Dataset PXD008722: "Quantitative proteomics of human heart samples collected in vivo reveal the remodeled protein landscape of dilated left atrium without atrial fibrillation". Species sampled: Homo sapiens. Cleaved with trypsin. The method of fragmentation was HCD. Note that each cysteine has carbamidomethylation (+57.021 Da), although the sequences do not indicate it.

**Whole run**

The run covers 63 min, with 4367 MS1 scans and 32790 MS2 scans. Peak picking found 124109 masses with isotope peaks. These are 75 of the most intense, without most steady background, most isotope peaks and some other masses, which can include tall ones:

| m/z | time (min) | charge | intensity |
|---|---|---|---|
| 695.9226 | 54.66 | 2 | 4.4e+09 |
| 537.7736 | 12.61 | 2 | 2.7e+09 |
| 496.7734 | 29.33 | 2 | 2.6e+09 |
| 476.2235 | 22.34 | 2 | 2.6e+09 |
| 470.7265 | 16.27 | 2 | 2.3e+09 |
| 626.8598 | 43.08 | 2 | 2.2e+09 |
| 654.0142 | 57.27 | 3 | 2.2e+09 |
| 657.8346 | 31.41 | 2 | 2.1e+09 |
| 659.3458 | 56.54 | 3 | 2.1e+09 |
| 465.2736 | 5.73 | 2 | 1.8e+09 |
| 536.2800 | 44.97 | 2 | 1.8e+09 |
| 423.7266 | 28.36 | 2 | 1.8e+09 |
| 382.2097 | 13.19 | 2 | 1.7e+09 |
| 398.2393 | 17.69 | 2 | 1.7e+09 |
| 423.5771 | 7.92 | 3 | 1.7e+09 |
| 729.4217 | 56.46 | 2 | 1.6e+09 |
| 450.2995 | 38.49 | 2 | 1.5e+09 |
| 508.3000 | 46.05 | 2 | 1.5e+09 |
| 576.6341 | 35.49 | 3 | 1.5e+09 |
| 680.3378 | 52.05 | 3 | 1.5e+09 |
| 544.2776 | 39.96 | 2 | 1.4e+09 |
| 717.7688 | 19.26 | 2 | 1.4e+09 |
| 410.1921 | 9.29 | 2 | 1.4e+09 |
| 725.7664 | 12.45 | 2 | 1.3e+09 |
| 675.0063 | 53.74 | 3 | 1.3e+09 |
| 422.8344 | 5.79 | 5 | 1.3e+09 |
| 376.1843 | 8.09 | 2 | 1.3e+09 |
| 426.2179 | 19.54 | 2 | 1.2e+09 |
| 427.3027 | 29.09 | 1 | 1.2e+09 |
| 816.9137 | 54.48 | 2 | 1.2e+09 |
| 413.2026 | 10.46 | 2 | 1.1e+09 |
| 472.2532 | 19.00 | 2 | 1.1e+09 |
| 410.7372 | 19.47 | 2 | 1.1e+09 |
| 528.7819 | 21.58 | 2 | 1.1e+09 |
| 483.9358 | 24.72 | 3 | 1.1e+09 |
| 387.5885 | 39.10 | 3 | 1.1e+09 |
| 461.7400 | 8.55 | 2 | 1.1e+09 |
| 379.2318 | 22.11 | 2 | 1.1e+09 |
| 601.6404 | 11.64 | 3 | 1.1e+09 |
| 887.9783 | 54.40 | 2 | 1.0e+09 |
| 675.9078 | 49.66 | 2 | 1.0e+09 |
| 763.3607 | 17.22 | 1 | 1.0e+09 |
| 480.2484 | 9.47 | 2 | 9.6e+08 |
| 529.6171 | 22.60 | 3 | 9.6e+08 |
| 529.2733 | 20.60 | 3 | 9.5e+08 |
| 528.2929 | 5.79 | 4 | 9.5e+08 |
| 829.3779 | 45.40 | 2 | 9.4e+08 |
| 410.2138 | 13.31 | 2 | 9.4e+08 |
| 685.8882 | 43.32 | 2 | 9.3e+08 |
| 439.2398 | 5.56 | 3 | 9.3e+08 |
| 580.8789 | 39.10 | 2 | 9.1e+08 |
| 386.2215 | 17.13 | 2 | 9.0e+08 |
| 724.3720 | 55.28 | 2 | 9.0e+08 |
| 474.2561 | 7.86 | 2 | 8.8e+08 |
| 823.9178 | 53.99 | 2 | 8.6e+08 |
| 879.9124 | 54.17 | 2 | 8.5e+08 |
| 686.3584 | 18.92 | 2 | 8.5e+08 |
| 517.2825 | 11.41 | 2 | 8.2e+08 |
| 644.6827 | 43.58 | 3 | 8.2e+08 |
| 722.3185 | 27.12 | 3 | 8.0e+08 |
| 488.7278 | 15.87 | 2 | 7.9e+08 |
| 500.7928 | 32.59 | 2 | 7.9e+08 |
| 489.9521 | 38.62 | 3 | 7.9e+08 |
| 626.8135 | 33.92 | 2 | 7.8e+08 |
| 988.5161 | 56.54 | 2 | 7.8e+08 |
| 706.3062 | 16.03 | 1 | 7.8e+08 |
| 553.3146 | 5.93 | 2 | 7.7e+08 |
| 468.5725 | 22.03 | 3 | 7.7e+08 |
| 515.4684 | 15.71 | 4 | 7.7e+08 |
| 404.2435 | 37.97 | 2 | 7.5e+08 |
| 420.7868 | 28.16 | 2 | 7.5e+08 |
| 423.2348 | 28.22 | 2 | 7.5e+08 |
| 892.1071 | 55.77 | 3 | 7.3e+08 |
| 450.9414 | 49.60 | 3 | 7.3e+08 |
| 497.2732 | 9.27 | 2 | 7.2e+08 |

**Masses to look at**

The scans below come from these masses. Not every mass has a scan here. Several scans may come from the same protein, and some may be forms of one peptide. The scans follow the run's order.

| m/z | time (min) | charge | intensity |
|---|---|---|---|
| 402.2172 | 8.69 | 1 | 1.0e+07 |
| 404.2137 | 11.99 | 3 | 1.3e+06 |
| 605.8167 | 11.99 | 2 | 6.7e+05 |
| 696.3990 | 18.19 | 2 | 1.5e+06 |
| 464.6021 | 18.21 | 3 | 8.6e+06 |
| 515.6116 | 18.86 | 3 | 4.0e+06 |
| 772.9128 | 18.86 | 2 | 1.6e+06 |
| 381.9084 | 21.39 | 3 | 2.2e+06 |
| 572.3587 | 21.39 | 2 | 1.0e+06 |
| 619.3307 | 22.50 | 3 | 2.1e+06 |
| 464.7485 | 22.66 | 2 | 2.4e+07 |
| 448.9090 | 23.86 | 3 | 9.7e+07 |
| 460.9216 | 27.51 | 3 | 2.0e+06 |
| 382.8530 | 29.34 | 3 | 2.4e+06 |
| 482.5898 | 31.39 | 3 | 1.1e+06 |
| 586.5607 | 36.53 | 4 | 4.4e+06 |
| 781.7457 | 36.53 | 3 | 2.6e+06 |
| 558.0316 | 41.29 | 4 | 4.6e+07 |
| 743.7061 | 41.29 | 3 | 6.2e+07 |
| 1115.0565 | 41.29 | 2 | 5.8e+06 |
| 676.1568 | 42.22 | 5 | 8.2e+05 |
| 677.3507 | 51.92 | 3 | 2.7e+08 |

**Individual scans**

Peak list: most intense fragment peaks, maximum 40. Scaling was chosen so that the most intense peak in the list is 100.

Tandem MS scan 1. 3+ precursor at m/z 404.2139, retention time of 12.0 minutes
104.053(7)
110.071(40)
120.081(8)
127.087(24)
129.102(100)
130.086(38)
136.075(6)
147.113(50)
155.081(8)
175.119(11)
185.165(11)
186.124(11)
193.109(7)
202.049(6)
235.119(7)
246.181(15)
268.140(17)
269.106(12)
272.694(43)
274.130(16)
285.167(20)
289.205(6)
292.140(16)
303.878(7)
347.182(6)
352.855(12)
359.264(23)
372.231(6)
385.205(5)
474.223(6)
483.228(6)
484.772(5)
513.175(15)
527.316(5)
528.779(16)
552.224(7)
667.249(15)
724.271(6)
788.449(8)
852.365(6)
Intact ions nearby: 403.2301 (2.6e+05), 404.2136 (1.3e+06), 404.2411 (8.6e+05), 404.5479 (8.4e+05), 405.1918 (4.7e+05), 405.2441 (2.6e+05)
Proposed sequence: GPHMEDGKLVK
Match confidence: 99%
What each peak is:
104.053(7) [immonium M]
110.071(40) [immonium H]
120.081(8) [?]
127.087(24) [a2]
129.102(100) [y1-H2O]
130.086(38) [y1-NH3]
136.075(6) [?]
147.113(50) [y1]
155.081(8) [b2]
175.119(11) [?]
185.165(11) [?]
186.124(11) [internal GK]
193.109(7) [?]
202.049(6) [?]
235.119(7) [internal PH]
246.181(15) [y2]
268.140(17) [?]
269.106(12) [internal HM]
272.694(43) [y5²⁺]
274.130(16) [b3-H2O]
285.167(20) [?]
289.205(6) [?]
292.140(16) [b3]
303.878(7) [?]
347.182(6) [?]
352.855(12) [y9³⁺]
359.264(23) [y3]
372.231(6) [?]
385.205(5) [y10³⁺]
474.223(6) [b9-H2O²⁺]
483.228(6) [b9²⁺]
484.772(5) [?]
513.175(15) [internal HMED]
527.316(5) [?]
528.779(16) [y9²⁺]
552.224(7) [b5]
667.249(15) [b6]
724.271(6) [b7]
788.449(8) [y7]
852.365(6) [b8]

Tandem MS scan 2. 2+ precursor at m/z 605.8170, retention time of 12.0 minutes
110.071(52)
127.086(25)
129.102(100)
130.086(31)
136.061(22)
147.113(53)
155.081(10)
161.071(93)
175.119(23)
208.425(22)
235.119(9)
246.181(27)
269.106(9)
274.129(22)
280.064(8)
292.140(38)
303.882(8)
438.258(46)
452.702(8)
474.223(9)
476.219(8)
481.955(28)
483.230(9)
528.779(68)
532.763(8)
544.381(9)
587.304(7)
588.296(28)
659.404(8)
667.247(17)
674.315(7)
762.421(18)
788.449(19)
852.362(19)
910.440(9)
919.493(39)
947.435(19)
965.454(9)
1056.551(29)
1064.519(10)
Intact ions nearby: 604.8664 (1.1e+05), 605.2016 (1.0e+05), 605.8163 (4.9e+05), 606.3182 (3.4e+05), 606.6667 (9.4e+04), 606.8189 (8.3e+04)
The same neutral mass as scan 1, in a different charge state and at about the same time. Recurring here: that scan's b3, b6, b8, b9²⁺, y1, y2, y7 and y9²⁺.
Proposed sequence: GPHMEDGKLVK
Match confidence: 99%
What each peak is:
110.071(52) [immonium H]
127.086(25) [a2]
129.102(100) [y1-H2O]
130.086(31) [y1-NH3]
136.061(22) [?]
147.113(53) [y1]
155.081(10) [b2]
161.071(93) [?]
175.119(23) [?]
208.425(22) [?]
235.119(9) [internal PH]
246.181(27) [y2]
269.106(9) [internal HM]
274.129(22) [b3-H2O]
280.064(8) [?]
292.140(38) [b3]
303.882(8) [?]
438.258(46) [?]
452.702(8) [?]
474.223(9) [b9-H2O²⁺]
476.219(8) [?]
481.955(28) [?]
483.230(9) [b9²⁺]
528.779(68) [y9²⁺]
532.763(8) [b10²⁺]
544.381(9) [y5]
587.304(7) [?]
588.296(28) [?]
659.404(8) [y6]
667.247(17) [b6]
674.315(7) [?]
762.421(18) [?]
788.449(19) [y7]
852.362(19) [b8]
910.440(9) [?]
919.493(39) [y8]
947.435(19) [b9-H2O]
965.454(9) [b9]
1056.551(29) [y9]
1064.519(10) [b10]

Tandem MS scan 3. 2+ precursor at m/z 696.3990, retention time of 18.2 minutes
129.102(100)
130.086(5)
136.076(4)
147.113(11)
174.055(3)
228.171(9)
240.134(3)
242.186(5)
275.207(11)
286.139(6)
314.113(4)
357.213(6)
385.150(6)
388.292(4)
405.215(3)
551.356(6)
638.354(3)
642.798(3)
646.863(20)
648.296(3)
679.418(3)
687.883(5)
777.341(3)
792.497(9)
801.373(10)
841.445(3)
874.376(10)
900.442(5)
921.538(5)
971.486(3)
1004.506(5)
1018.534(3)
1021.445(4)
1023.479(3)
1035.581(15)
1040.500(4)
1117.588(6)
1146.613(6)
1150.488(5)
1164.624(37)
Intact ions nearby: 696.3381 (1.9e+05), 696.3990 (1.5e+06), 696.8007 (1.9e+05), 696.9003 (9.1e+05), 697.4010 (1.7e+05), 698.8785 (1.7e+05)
Proposed sequence: VKENELQYLKK
Match confidence: 99%
What each peak is:
129.102(100) [y1-H2O]
130.086(5) [y1-NH3]
136.076(4) [immonium Y]
147.113(11) [y1]
174.055(3) [?]
228.171(9) [b2]
240.134(3) [?]
242.186(5) [internal LK]
275.207(11) [y2]
286.139(6) [?]
314.113(4) [?]
357.213(6) [b3]
385.150(6) [?]
388.292(4) [y3]
405.215(3) [internal LQY]
551.356(6) [y4]
638.354(3) [y10-NH3²⁺]
642.798(3) [?]
646.863(20) [y10²⁺]
648.296(3) [?]
679.418(3) [y5]
687.883(5) [p-NH3²⁺]
777.341(3) [?]
792.497(9) [y6]
801.373(10) [?]
841.445(3) [b7]
874.376(10) [?]
900.442(5) [?]
921.538(5) [y7]
971.486(3) [?]
1004.506(5) [b8]
1018.534(3) [?]
1021.445(4) [?]
1023.479(3) [?]
1035.581(15) [y8]
1040.500(4) [?]
1117.588(6) [b9]
1146.613(6) [y9-H2O]
1150.488(5) [?]
1164.624(37) [y9]

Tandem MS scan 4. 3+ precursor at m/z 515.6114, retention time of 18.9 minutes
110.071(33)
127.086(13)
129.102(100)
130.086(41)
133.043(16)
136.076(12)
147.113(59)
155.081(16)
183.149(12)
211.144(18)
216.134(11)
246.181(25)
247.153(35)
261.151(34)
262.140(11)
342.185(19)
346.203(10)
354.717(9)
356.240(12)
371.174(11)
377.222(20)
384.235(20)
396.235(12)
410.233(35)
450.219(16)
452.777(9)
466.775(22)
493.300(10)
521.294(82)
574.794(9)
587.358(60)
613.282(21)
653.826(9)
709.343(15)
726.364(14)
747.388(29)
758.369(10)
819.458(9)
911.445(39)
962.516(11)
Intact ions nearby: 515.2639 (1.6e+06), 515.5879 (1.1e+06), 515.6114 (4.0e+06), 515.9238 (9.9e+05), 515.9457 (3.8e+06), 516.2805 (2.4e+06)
Proposed sequence: RQVHIGQLYSTDK
Match confidence: 99%
What each peak is:
110.071(33) [immonium H]
127.086(13) [?]
129.102(100) [y1-H2O]
130.086(41) [y1-NH3]
133.043(16) [?]
136.076(12) [immonium Y]
147.113(59) [y1]
155.081(16) [?]
183.149(12) [?]
211.144(18) [?]
216.134(11) [?]
246.181(25) [?]
247.153(35) [?]
261.151(34) [b4²⁺]
262.140(11) [y2]
342.185(19) [?]
346.203(10) [b6²⁺]
354.717(9) [?]
356.240(12) [a3]
371.174(11) [?]
377.222(20) [?]
384.235(20) [b3]
396.235(12) [?]
410.233(35) [b7²⁺]
450.219(16) [y4]
452.777(9) [?]
466.775(22) [b8²⁺]
493.300(10) [a4]
521.294(82) [b4]
574.794(9) [?]
587.358(60) [?]
613.282(21) [y5]
653.826(9) [?]
709.343(15) [y6-NH3]
726.364(14) [y6]
747.388(29) [?]
758.369(10) [?]
819.458(9) [b7]
911.445(39) [y8]
962.516(11) [?]

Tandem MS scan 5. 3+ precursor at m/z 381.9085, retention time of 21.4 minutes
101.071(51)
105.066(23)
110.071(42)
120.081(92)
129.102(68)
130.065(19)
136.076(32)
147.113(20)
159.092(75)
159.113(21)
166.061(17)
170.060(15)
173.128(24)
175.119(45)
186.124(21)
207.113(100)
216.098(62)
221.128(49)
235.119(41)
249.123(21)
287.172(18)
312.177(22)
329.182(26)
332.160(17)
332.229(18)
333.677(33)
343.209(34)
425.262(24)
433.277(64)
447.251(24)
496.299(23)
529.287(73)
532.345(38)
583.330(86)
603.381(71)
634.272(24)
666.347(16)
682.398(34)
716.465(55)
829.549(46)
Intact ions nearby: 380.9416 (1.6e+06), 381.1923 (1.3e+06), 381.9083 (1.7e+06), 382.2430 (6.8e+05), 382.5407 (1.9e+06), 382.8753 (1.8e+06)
Proposed sequence: VSQLLAVTGKK
Match confidence: 99%
What each peak is:
101.071(51) [immonium Q]
105.066(23) [?]
110.071(42) [?]
120.081(92) [?]
129.102(68) [y1-H2O]
130.065(19) [?]
136.076(32) [?]
147.113(20) [y1]
159.092(75) [?]
159.113(21) [a2]
166.061(17) [?]
170.060(15) [?]
173.128(24) [?]
175.119(45) [?]
186.124(21) [?]
207.113(100) [?]
216.098(62) [?]
221.128(49) [?]
235.119(41) [?]
249.123(21) [?]
287.172(18) [a3]
312.177(22) [?]
329.182(26) [internal SQL]
332.160(17) [?]
332.229(18) [y3]
333.677(33) [?]
343.209(34) [?]
425.262(24) [?]
433.277(64) [y4]
447.251(24) [?]
496.299(23) [?]
529.287(73) [?]
532.345(38) [y5]
583.330(86) [?]
603.381(71) [y6]
634.272(24) [?]
666.347(16) [?]
682.398(34) [?]
716.465(55) [y7]
829.549(46) [y8]

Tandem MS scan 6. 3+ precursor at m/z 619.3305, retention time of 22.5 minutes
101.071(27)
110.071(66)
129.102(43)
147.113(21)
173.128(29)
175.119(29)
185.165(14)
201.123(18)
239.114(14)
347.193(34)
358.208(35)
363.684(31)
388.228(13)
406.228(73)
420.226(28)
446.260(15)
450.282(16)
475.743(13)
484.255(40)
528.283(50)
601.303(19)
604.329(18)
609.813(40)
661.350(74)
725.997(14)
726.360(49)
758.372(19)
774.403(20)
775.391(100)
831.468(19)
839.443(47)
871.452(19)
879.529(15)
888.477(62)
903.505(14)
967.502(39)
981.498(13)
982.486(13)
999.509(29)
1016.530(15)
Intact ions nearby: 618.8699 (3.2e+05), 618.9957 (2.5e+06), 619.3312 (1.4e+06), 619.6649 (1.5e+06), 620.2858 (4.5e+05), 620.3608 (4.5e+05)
Proposed sequence: KAHIM(+15.99)EIQLNGGTVAEK as its M+1 isotope
Match confidence: 99%
What each peak is:
101.071(27) [immonium Q]
110.071(66) [immonium H]
129.102(43) [y1-H2O]
147.113(21) [y1]
173.128(29) [internal TV-CO]
175.119(29) [?]
185.165(14) [?]
201.123(18) [internal TV]
239.114(14) [?]
347.193(34) [y3]
358.208(35) [?]
363.684(31) [b6²⁺]
388.228(13) [?]
406.228(73) [?]
420.226(28) [b7²⁺]
446.260(15) [y4]
450.282(16) [b4]
475.743(13) [b8-NH3²⁺]
484.255(40) [b8²⁺]
528.283(50) [?]
601.303(19) [?]
604.329(18) [y6]
609.813(40) [?]
661.350(74) [y7]
725.997(14) [?]
726.360(49) [b6]
758.372(19) [y8-NH3]
774.403(20) [?]
775.391(100) [y8]
831.468(19) [?]
839.443(47) [b7]
871.452(19) [y9-NH3]
879.529(15) [?]
888.477(62) [y9]
903.505(14) [b8-CH4SO]
967.502(39) [b8]
981.498(13) [?]
982.486(13) [?]
999.509(29) [y10-NH3]
1016.530(15) [y10]

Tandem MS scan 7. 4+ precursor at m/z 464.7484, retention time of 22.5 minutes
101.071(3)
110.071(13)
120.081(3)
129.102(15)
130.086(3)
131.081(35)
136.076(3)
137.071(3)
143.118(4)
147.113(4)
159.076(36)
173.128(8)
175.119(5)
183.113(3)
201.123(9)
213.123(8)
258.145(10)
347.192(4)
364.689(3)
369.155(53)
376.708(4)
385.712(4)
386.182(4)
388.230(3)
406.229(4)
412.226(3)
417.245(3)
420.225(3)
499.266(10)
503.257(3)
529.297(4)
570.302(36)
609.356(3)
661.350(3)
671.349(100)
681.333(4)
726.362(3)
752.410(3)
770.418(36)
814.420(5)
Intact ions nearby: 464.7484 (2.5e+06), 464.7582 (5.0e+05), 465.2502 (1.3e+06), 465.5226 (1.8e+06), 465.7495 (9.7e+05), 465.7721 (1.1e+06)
Proposed sequence: none found

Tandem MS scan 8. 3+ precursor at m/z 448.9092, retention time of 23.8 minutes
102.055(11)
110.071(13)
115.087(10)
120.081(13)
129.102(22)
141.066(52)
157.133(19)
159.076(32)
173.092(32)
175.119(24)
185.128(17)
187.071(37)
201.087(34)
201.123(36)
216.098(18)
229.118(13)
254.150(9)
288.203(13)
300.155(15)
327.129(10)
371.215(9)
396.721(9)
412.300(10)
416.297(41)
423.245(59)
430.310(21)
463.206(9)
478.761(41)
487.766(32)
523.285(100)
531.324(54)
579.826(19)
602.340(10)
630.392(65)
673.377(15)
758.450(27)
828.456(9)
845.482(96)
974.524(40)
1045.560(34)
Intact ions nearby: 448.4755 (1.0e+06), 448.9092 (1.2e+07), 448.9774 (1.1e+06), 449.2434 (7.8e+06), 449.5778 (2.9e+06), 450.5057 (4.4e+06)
Proposed sequence: AEVAEALTKAEGR
Match confidence: 85%
Other possibilities: anything else, 15%
What each peak is:
102.055(11) [immonium E]
110.071(13) [?]
115.087(10) [?]
120.081(13) [?]
129.102(22) [?]
141.066(52) [?]
157.133(19) [internal AL-CO]
159.076(32) [internal EG-CO]
173.092(32) [a2]
175.119(24) [y1]
185.128(17) [internal AL]
187.071(37) [internal EG]
201.087(34) [b2]
201.123(36) [internal EV-CO]
216.098(18) [?]
229.118(13) [internal EV]
254.150(9) [?]
288.203(13) [?]
300.155(15) [b3]
327.129(10) [?]
371.215(9) [?]
396.721(9) [?]
412.300(10) [?]
416.297(41) [?]
423.245(59) [y8²⁺]
430.310(21) [?]
463.206(9) [?]
478.761(41) [y9-H2O²⁺]
487.766(32) [y9²⁺]
523.285(100) [y10²⁺]
531.324(54) [?]
579.826(19) [?]
602.340(10) [?]
630.392(65) [?]
673.377(15) [?]
758.450(27) [?]
828.456(9) [y8-NH3]
845.482(96) [y8]
974.524(40) [y9]
1045.560(34) [y10]

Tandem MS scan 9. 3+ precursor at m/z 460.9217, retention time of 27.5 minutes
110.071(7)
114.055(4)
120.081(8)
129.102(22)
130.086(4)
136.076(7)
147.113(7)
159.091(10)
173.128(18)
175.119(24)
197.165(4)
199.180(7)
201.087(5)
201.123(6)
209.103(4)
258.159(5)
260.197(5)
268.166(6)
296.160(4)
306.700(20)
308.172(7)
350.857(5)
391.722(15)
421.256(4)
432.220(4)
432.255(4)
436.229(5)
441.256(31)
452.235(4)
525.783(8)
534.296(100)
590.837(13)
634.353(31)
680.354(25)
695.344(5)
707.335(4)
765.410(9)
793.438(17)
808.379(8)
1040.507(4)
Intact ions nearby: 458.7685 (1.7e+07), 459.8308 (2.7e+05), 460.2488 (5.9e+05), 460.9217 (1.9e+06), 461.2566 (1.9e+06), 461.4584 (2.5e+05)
Proposed sequence: (+42.01)-ASIWVGHRGTVR
Match confidence: 99%
What each peak is:
110.071(7) [immonium H]
114.055(4) [b1]
120.081(8) [?]
129.102(22) [?]
130.086(4) [?]
136.076(7) [?]
147.113(7) [?]
159.091(10) [immonium W]
173.128(18) [internal SI-CO]
175.119(24) [y1]
197.165(4) [?]
199.180(7) [?]
201.087(5) [b2]
201.123(6) [internal SI]
209.103(4) [?]
258.159(5) [?]
260.197(5) [?]
268.166(6) [?]
296.160(4) [b3-H2O]
306.700(20) [?]
308.172(7) [?]
350.857(5) [?]
391.722(15) [y7²⁺]
421.256(4) [?]
432.220(4) [?]
432.255(4) [y4]
436.229(5) [?]
441.256(31) [y8²⁺]
452.235(4) [internal HRGT]
525.783(8) [y9-NH3²⁺]
534.296(100) [y9²⁺]
590.837(13) [y10²⁺]
634.353(31) [y11²⁺]
680.354(25) [?]
695.344(5) [?]
707.335(4) [?]
765.410(9) [y7-NH3]
793.438(17) [?]
808.379(8) [?]
1040.507(4) [?]

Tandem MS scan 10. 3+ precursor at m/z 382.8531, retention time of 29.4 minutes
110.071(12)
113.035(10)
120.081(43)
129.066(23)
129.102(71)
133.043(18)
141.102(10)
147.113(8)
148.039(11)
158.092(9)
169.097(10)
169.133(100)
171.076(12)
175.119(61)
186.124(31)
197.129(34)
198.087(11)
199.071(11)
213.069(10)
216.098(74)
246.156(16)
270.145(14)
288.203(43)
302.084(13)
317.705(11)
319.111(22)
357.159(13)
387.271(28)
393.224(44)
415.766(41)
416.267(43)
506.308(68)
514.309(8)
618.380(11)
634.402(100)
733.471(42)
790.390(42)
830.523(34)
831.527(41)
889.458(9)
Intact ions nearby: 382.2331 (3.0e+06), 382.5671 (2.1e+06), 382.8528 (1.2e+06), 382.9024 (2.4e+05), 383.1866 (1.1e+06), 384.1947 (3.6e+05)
Proposed sequence: unknown

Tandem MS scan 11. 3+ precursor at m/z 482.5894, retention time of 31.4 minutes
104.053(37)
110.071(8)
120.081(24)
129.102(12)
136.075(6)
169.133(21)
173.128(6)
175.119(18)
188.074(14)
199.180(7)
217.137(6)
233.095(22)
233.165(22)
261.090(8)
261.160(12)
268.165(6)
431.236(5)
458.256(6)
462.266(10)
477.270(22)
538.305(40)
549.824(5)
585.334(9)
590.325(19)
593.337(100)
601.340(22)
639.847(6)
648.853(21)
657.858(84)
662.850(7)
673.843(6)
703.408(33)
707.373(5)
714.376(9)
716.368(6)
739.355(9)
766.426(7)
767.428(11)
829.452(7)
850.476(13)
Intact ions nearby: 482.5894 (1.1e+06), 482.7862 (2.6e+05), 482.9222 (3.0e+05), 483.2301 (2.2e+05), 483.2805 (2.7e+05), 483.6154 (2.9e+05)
Proposed sequence: MESLRLDGLQQR
Match confidence: 99%
What each peak is:
104.053(37) [immonium M]
110.071(8) [?]
120.081(24) [?]
129.102(12) [?]
136.075(6) [?]
169.133(21) [?]
173.128(6) [?]
175.119(18) [y1]
188.074(14) [?]
199.180(7) [?]
217.137(6) [?]
233.095(22) [a2]
233.165(22) [?]
261.090(8) [b2]
261.160(12) [?]
268.165(6) [?]
431.236(5) [y3]
458.256(6) [?]
462.266(10) [?]
477.270(22) [?]
538.305(40) [?]
549.824(5) [y9²⁺]
585.334(9) [?]
590.325(19) [?]
593.337(100) [y10²⁺]
601.340(22) [y5]
639.847(6) [?]
648.853(21) [y11-H2O²⁺]
657.858(84) [y11²⁺]
662.850(7) [?]
673.843(6) [?]
703.408(33) [?]
707.373(5) [?]
714.376(9) [?]
716.368(6) [y6]
739.355(9) [?]
766.426(7) [?]
767.428(11) [?]
829.452(7) [y7]
850.476(13) [?]

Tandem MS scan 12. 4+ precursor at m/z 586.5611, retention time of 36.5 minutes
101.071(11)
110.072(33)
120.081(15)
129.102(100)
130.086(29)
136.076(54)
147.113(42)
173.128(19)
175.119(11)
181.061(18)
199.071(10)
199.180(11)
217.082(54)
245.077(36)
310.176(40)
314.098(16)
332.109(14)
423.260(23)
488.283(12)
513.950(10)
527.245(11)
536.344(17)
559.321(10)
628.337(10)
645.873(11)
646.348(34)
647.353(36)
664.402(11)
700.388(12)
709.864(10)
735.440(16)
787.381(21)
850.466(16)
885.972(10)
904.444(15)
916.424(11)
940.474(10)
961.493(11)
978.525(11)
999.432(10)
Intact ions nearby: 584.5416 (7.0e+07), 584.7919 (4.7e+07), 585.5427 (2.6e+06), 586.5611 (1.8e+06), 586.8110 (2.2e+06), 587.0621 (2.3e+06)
Proposed sequence: DESLKVDEHLAKQDAQILYK
Match confidence: 99%
What each peak is:
101.071(11) [immonium Q]
110.072(33) [immonium H]
120.081(15) [?]
129.102(100) [y1-H2O]
130.086(29) [y1-NH3]
136.076(54) [immonium Y]
147.113(42) [y1]
173.128(19) [?]
175.119(11) [?]
181.061(18) [?]
199.071(10) [?]
199.180(11) [?]
217.082(54) [a2]
245.077(36) [b2]
310.176(40) [y2]
314.098(16) [b3-H2O]
332.109(14) [b3]
423.260(23) [y3]
488.283(12) [?]
513.950(10) [?]
527.245(11) [b9²⁺]
536.344(17) [y4]
559.321(10) [?]
628.337(10) [?]
645.873(11) [y11²⁺]
646.348(34) [?]
647.353(36) [?]
664.402(11) [y5]
700.388(12) [y18³⁺]
709.864(10) [?]
735.440(16) [y6]
787.381(21) [b7]
850.466(16) [y7]
885.972(10) [y15²⁺]
904.444(15) [b16²⁺]
916.424(11) [b8]
940.474(10) [?]
961.493(11) [y8-NH3]
978.525(11) [y8]
999.432(10) [?]

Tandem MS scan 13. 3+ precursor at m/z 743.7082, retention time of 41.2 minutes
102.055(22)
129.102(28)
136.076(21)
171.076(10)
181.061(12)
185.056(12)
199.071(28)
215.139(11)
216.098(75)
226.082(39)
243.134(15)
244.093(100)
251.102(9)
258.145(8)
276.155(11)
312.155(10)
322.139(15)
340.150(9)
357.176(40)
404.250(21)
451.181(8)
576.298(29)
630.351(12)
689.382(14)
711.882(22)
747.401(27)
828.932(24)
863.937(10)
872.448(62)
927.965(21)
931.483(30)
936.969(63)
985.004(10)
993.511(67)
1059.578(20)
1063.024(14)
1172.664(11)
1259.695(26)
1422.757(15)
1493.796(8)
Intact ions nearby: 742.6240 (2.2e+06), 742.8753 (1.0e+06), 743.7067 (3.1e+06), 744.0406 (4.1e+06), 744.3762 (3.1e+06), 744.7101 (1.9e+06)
Proposed sequence: NELESYAYSLKNQIGDKEK
Match confidence: 99%
What each peak is:
102.055(22) [immonium E]
129.102(28) [y1-H2O]
136.076(21) [immonium Y]
171.076(10) [?]
181.061(12) [?]
185.056(12) [?]
199.071(28) [?]
215.139(11) [internal EL-CO]
216.098(75) [a2]
226.082(39) [b2-H2O]
243.134(15) [internal EL]
244.093(100) [b2]
251.102(9) [internal SY]
258.145(8) [y2-H2O]
276.155(11) [y2]
312.155(10) [?]
322.139(15) [internal SYA]
340.150(9) [b3-NH3]
357.176(40) [b3]
404.250(21) [y3]
451.181(8) [internal ESYA]
576.298(29) [y5]
630.351(12) [y11²⁺]
689.382(14) [y6]
711.882(22) [y12²⁺]
747.401(27) [y13²⁺]
828.932(24) [y14²⁺]
863.937(10) [y15-NH3²⁺]
872.448(62) [y15²⁺]
927.965(21) [y16-H2O²⁺]
931.483(30) [y8]
936.969(63) [y16²⁺]
985.004(10) [y17-NH3²⁺]
993.511(67) [y17²⁺]
1059.578(20) [y9]
1063.024(14) [?]
1172.664(11) [y10]
1259.695(26) [y11]
1422.757(15) [y12]
1493.796(8) [y13]

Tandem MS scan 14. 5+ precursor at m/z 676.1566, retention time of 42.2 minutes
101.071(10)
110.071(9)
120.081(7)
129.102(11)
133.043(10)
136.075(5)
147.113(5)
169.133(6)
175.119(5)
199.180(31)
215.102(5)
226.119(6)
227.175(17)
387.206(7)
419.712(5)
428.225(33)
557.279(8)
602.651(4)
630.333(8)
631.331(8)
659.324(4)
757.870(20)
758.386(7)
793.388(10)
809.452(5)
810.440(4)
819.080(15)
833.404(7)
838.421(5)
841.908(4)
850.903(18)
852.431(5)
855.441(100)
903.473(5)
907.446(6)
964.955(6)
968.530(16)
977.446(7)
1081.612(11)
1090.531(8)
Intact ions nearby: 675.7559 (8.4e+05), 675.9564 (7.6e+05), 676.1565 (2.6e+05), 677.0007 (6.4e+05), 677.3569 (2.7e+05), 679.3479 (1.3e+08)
Proposed sequence: IICILSHPIKNTNDANSCQIIIPQNQVNR as its M+3 isotope
Match confidence: 85%
Other possibilities: anything else, 15%
What each peak is:
101.071(10) [immonium Q]
110.071(9) [immonium H]
120.081(7) [?]
129.102(11) [?]
133.043(10) [immonium C(cam)]
136.075(5) [?]
147.113(5) [?]
169.133(6) [?]
175.119(5) [y1]
199.180(31) [a2]
215.102(5) [?]
226.119(6) [internal PQ]
227.175(17) [b2]
387.206(7) [b3]
419.712(5) [y7-NH3²⁺]
428.225(33) [y7²⁺]
557.279(8) [?]
602.651(4) [?]
630.333(8) [y5]
631.331(8) [b17³⁺]
659.324(4) [?]
757.870(20) [?]
758.386(7) [y6]
793.388(10) [?]
809.452(5) [?]
810.440(4) [b14²⁺]
819.080(15) [?]
833.404(7) [?]
838.421(5) [y7-NH3]
841.908(4) [?]
850.903(18) [?]
852.431(5) [?]
855.441(100) [y7]
903.473(5) [?]
907.446(6) [?]
964.955(6) [?]
968.530(16) [y8]
977.446(7) [?]
1081.612(11) [y9]
1090.531(8) [b19²⁺]

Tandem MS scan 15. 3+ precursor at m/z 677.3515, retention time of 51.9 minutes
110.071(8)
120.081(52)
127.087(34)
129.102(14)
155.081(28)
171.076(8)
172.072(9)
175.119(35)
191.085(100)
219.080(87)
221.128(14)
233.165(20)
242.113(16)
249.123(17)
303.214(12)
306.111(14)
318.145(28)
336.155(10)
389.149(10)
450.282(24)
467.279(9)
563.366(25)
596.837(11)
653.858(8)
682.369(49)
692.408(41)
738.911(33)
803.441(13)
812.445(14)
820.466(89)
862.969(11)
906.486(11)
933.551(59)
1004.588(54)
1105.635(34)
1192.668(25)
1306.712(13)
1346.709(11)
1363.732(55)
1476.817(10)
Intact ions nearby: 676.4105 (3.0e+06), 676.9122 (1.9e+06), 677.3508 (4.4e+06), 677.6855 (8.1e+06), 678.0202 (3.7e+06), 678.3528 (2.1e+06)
Proposed sequence: MSSTFIGNSTAIQELFKR
Match confidence: 70%
Other possibilities: M(+15.99)ASTFIGNSTAIQELFKR, 20%
More than one sequence is compatible with the scan.
What each peak is (top candidate):
110.071(8) [?]
120.081(52) [immonium F]
127.087(34) [?]
129.102(14) [?]
155.081(28) [?]
171.076(8) [?]
172.072(9) [internal GN]
175.119(35) [y1]
191.085(100) [a2]
219.080(87) [b2]
221.128(14) [internal TF-CO]
233.165(20) [?]
242.113(16) [?]
249.123(17) [internal TF]
303.214(12) [y2]
306.111(14) [b3]
318.145(28) [internal STF-H2O]
336.155(10) [internal STF]
389.149(10) [b4-H2O]
450.282(24) [y3]
467.279(9) [y7²⁺]
563.366(25) [y4]
596.837(11) [y10²⁺]
653.858(8) [y11²⁺]
682.369(49) [y12²⁺]
692.408(41) [y5]
738.911(33) [y13²⁺]
803.441(13) [y6-NH3]
812.445(14) [y14²⁺]
820.466(89) [y6]
862.969(11) [y15²⁺]
906.486(11) [y16²⁺]
933.551(59) [y7]
1004.588(54) [y8]
1105.635(34) [y9]
1192.668(25) [y10]
1306.712(13) [y11]
1346.709(11) [y12-NH3]
1363.732(55) [y12]
1476.817(10) [y13]

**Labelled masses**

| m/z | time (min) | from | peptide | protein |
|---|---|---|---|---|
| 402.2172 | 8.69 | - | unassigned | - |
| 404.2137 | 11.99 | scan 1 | GPHMEDGKLVK | RPL3L |
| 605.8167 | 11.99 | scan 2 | GPHMEDGKLVK | RPL3L |
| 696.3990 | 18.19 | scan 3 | VKENELQYLKK | TRIOBP |
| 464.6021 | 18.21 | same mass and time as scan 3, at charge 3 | VKENELQYLKK | TRIOBP |
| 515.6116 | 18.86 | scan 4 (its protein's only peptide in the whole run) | RQVHIGQLYSTDK | LYRM4 (rests on one peptide) |
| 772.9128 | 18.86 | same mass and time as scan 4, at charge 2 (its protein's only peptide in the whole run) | RQVHIGQLYSTDK | LYRM4 (rests on one peptide) |
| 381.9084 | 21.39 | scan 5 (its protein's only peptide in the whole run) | VSQLLAVTGKK | CBFB (rests on one peptide) |
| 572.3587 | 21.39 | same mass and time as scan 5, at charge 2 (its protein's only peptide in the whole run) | VSQLLAVTGKK | CBFB (rests on one peptide) |
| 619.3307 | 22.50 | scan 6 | KAHIM(+15.99)EIQLNGGTVAEK as its M+1 isotope | RPL3L |
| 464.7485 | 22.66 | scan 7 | unassigned | - |
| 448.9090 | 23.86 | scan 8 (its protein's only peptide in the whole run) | AEVAEALTKAEGR | CROCCP3 (rests on one peptide) |
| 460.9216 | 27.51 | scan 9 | (+42.01)-ASIWVGHRGTVR | ANXA3 |
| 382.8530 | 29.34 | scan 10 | unassigned | - |
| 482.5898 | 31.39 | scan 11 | MESLRLDGLQQR | NIBAN2 |
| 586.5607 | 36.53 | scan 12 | DESLKVDEHLAKQDAQILYK | ANXA3 |
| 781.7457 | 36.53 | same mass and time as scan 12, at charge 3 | DESLKVDEHLAKQDAQILYK | ANXA3 |
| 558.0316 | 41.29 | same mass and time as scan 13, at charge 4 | NELESYAYSLKNQIGDKEK | HSPA5 |
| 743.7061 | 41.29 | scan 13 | NELESYAYSLKNQIGDKEK | HSPA5 |
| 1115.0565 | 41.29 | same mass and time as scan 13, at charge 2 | NELESYAYSLKNQIGDKEK | HSPA5 |
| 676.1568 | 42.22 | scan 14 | IICILSHPIKNTNDANSCQIIIPQNQVNR as its M+3 isotope | GDI1 |
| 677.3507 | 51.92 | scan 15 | MSSTFIGNSTAIQELFKR (uncertain) | - |

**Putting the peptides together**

- Scans 1, 2 and 6: 2 peptides of Ribosomal protein uL3-like (RPL3L, Q92901). These scans cover residues 177-193 and 290-300 of its 407 residues.
- Scans 9 and 12: 2 peptides of Annexin A3 (ANXA3, P12429). These scans cover residues 2-13 and 165-184 of its 323 residues.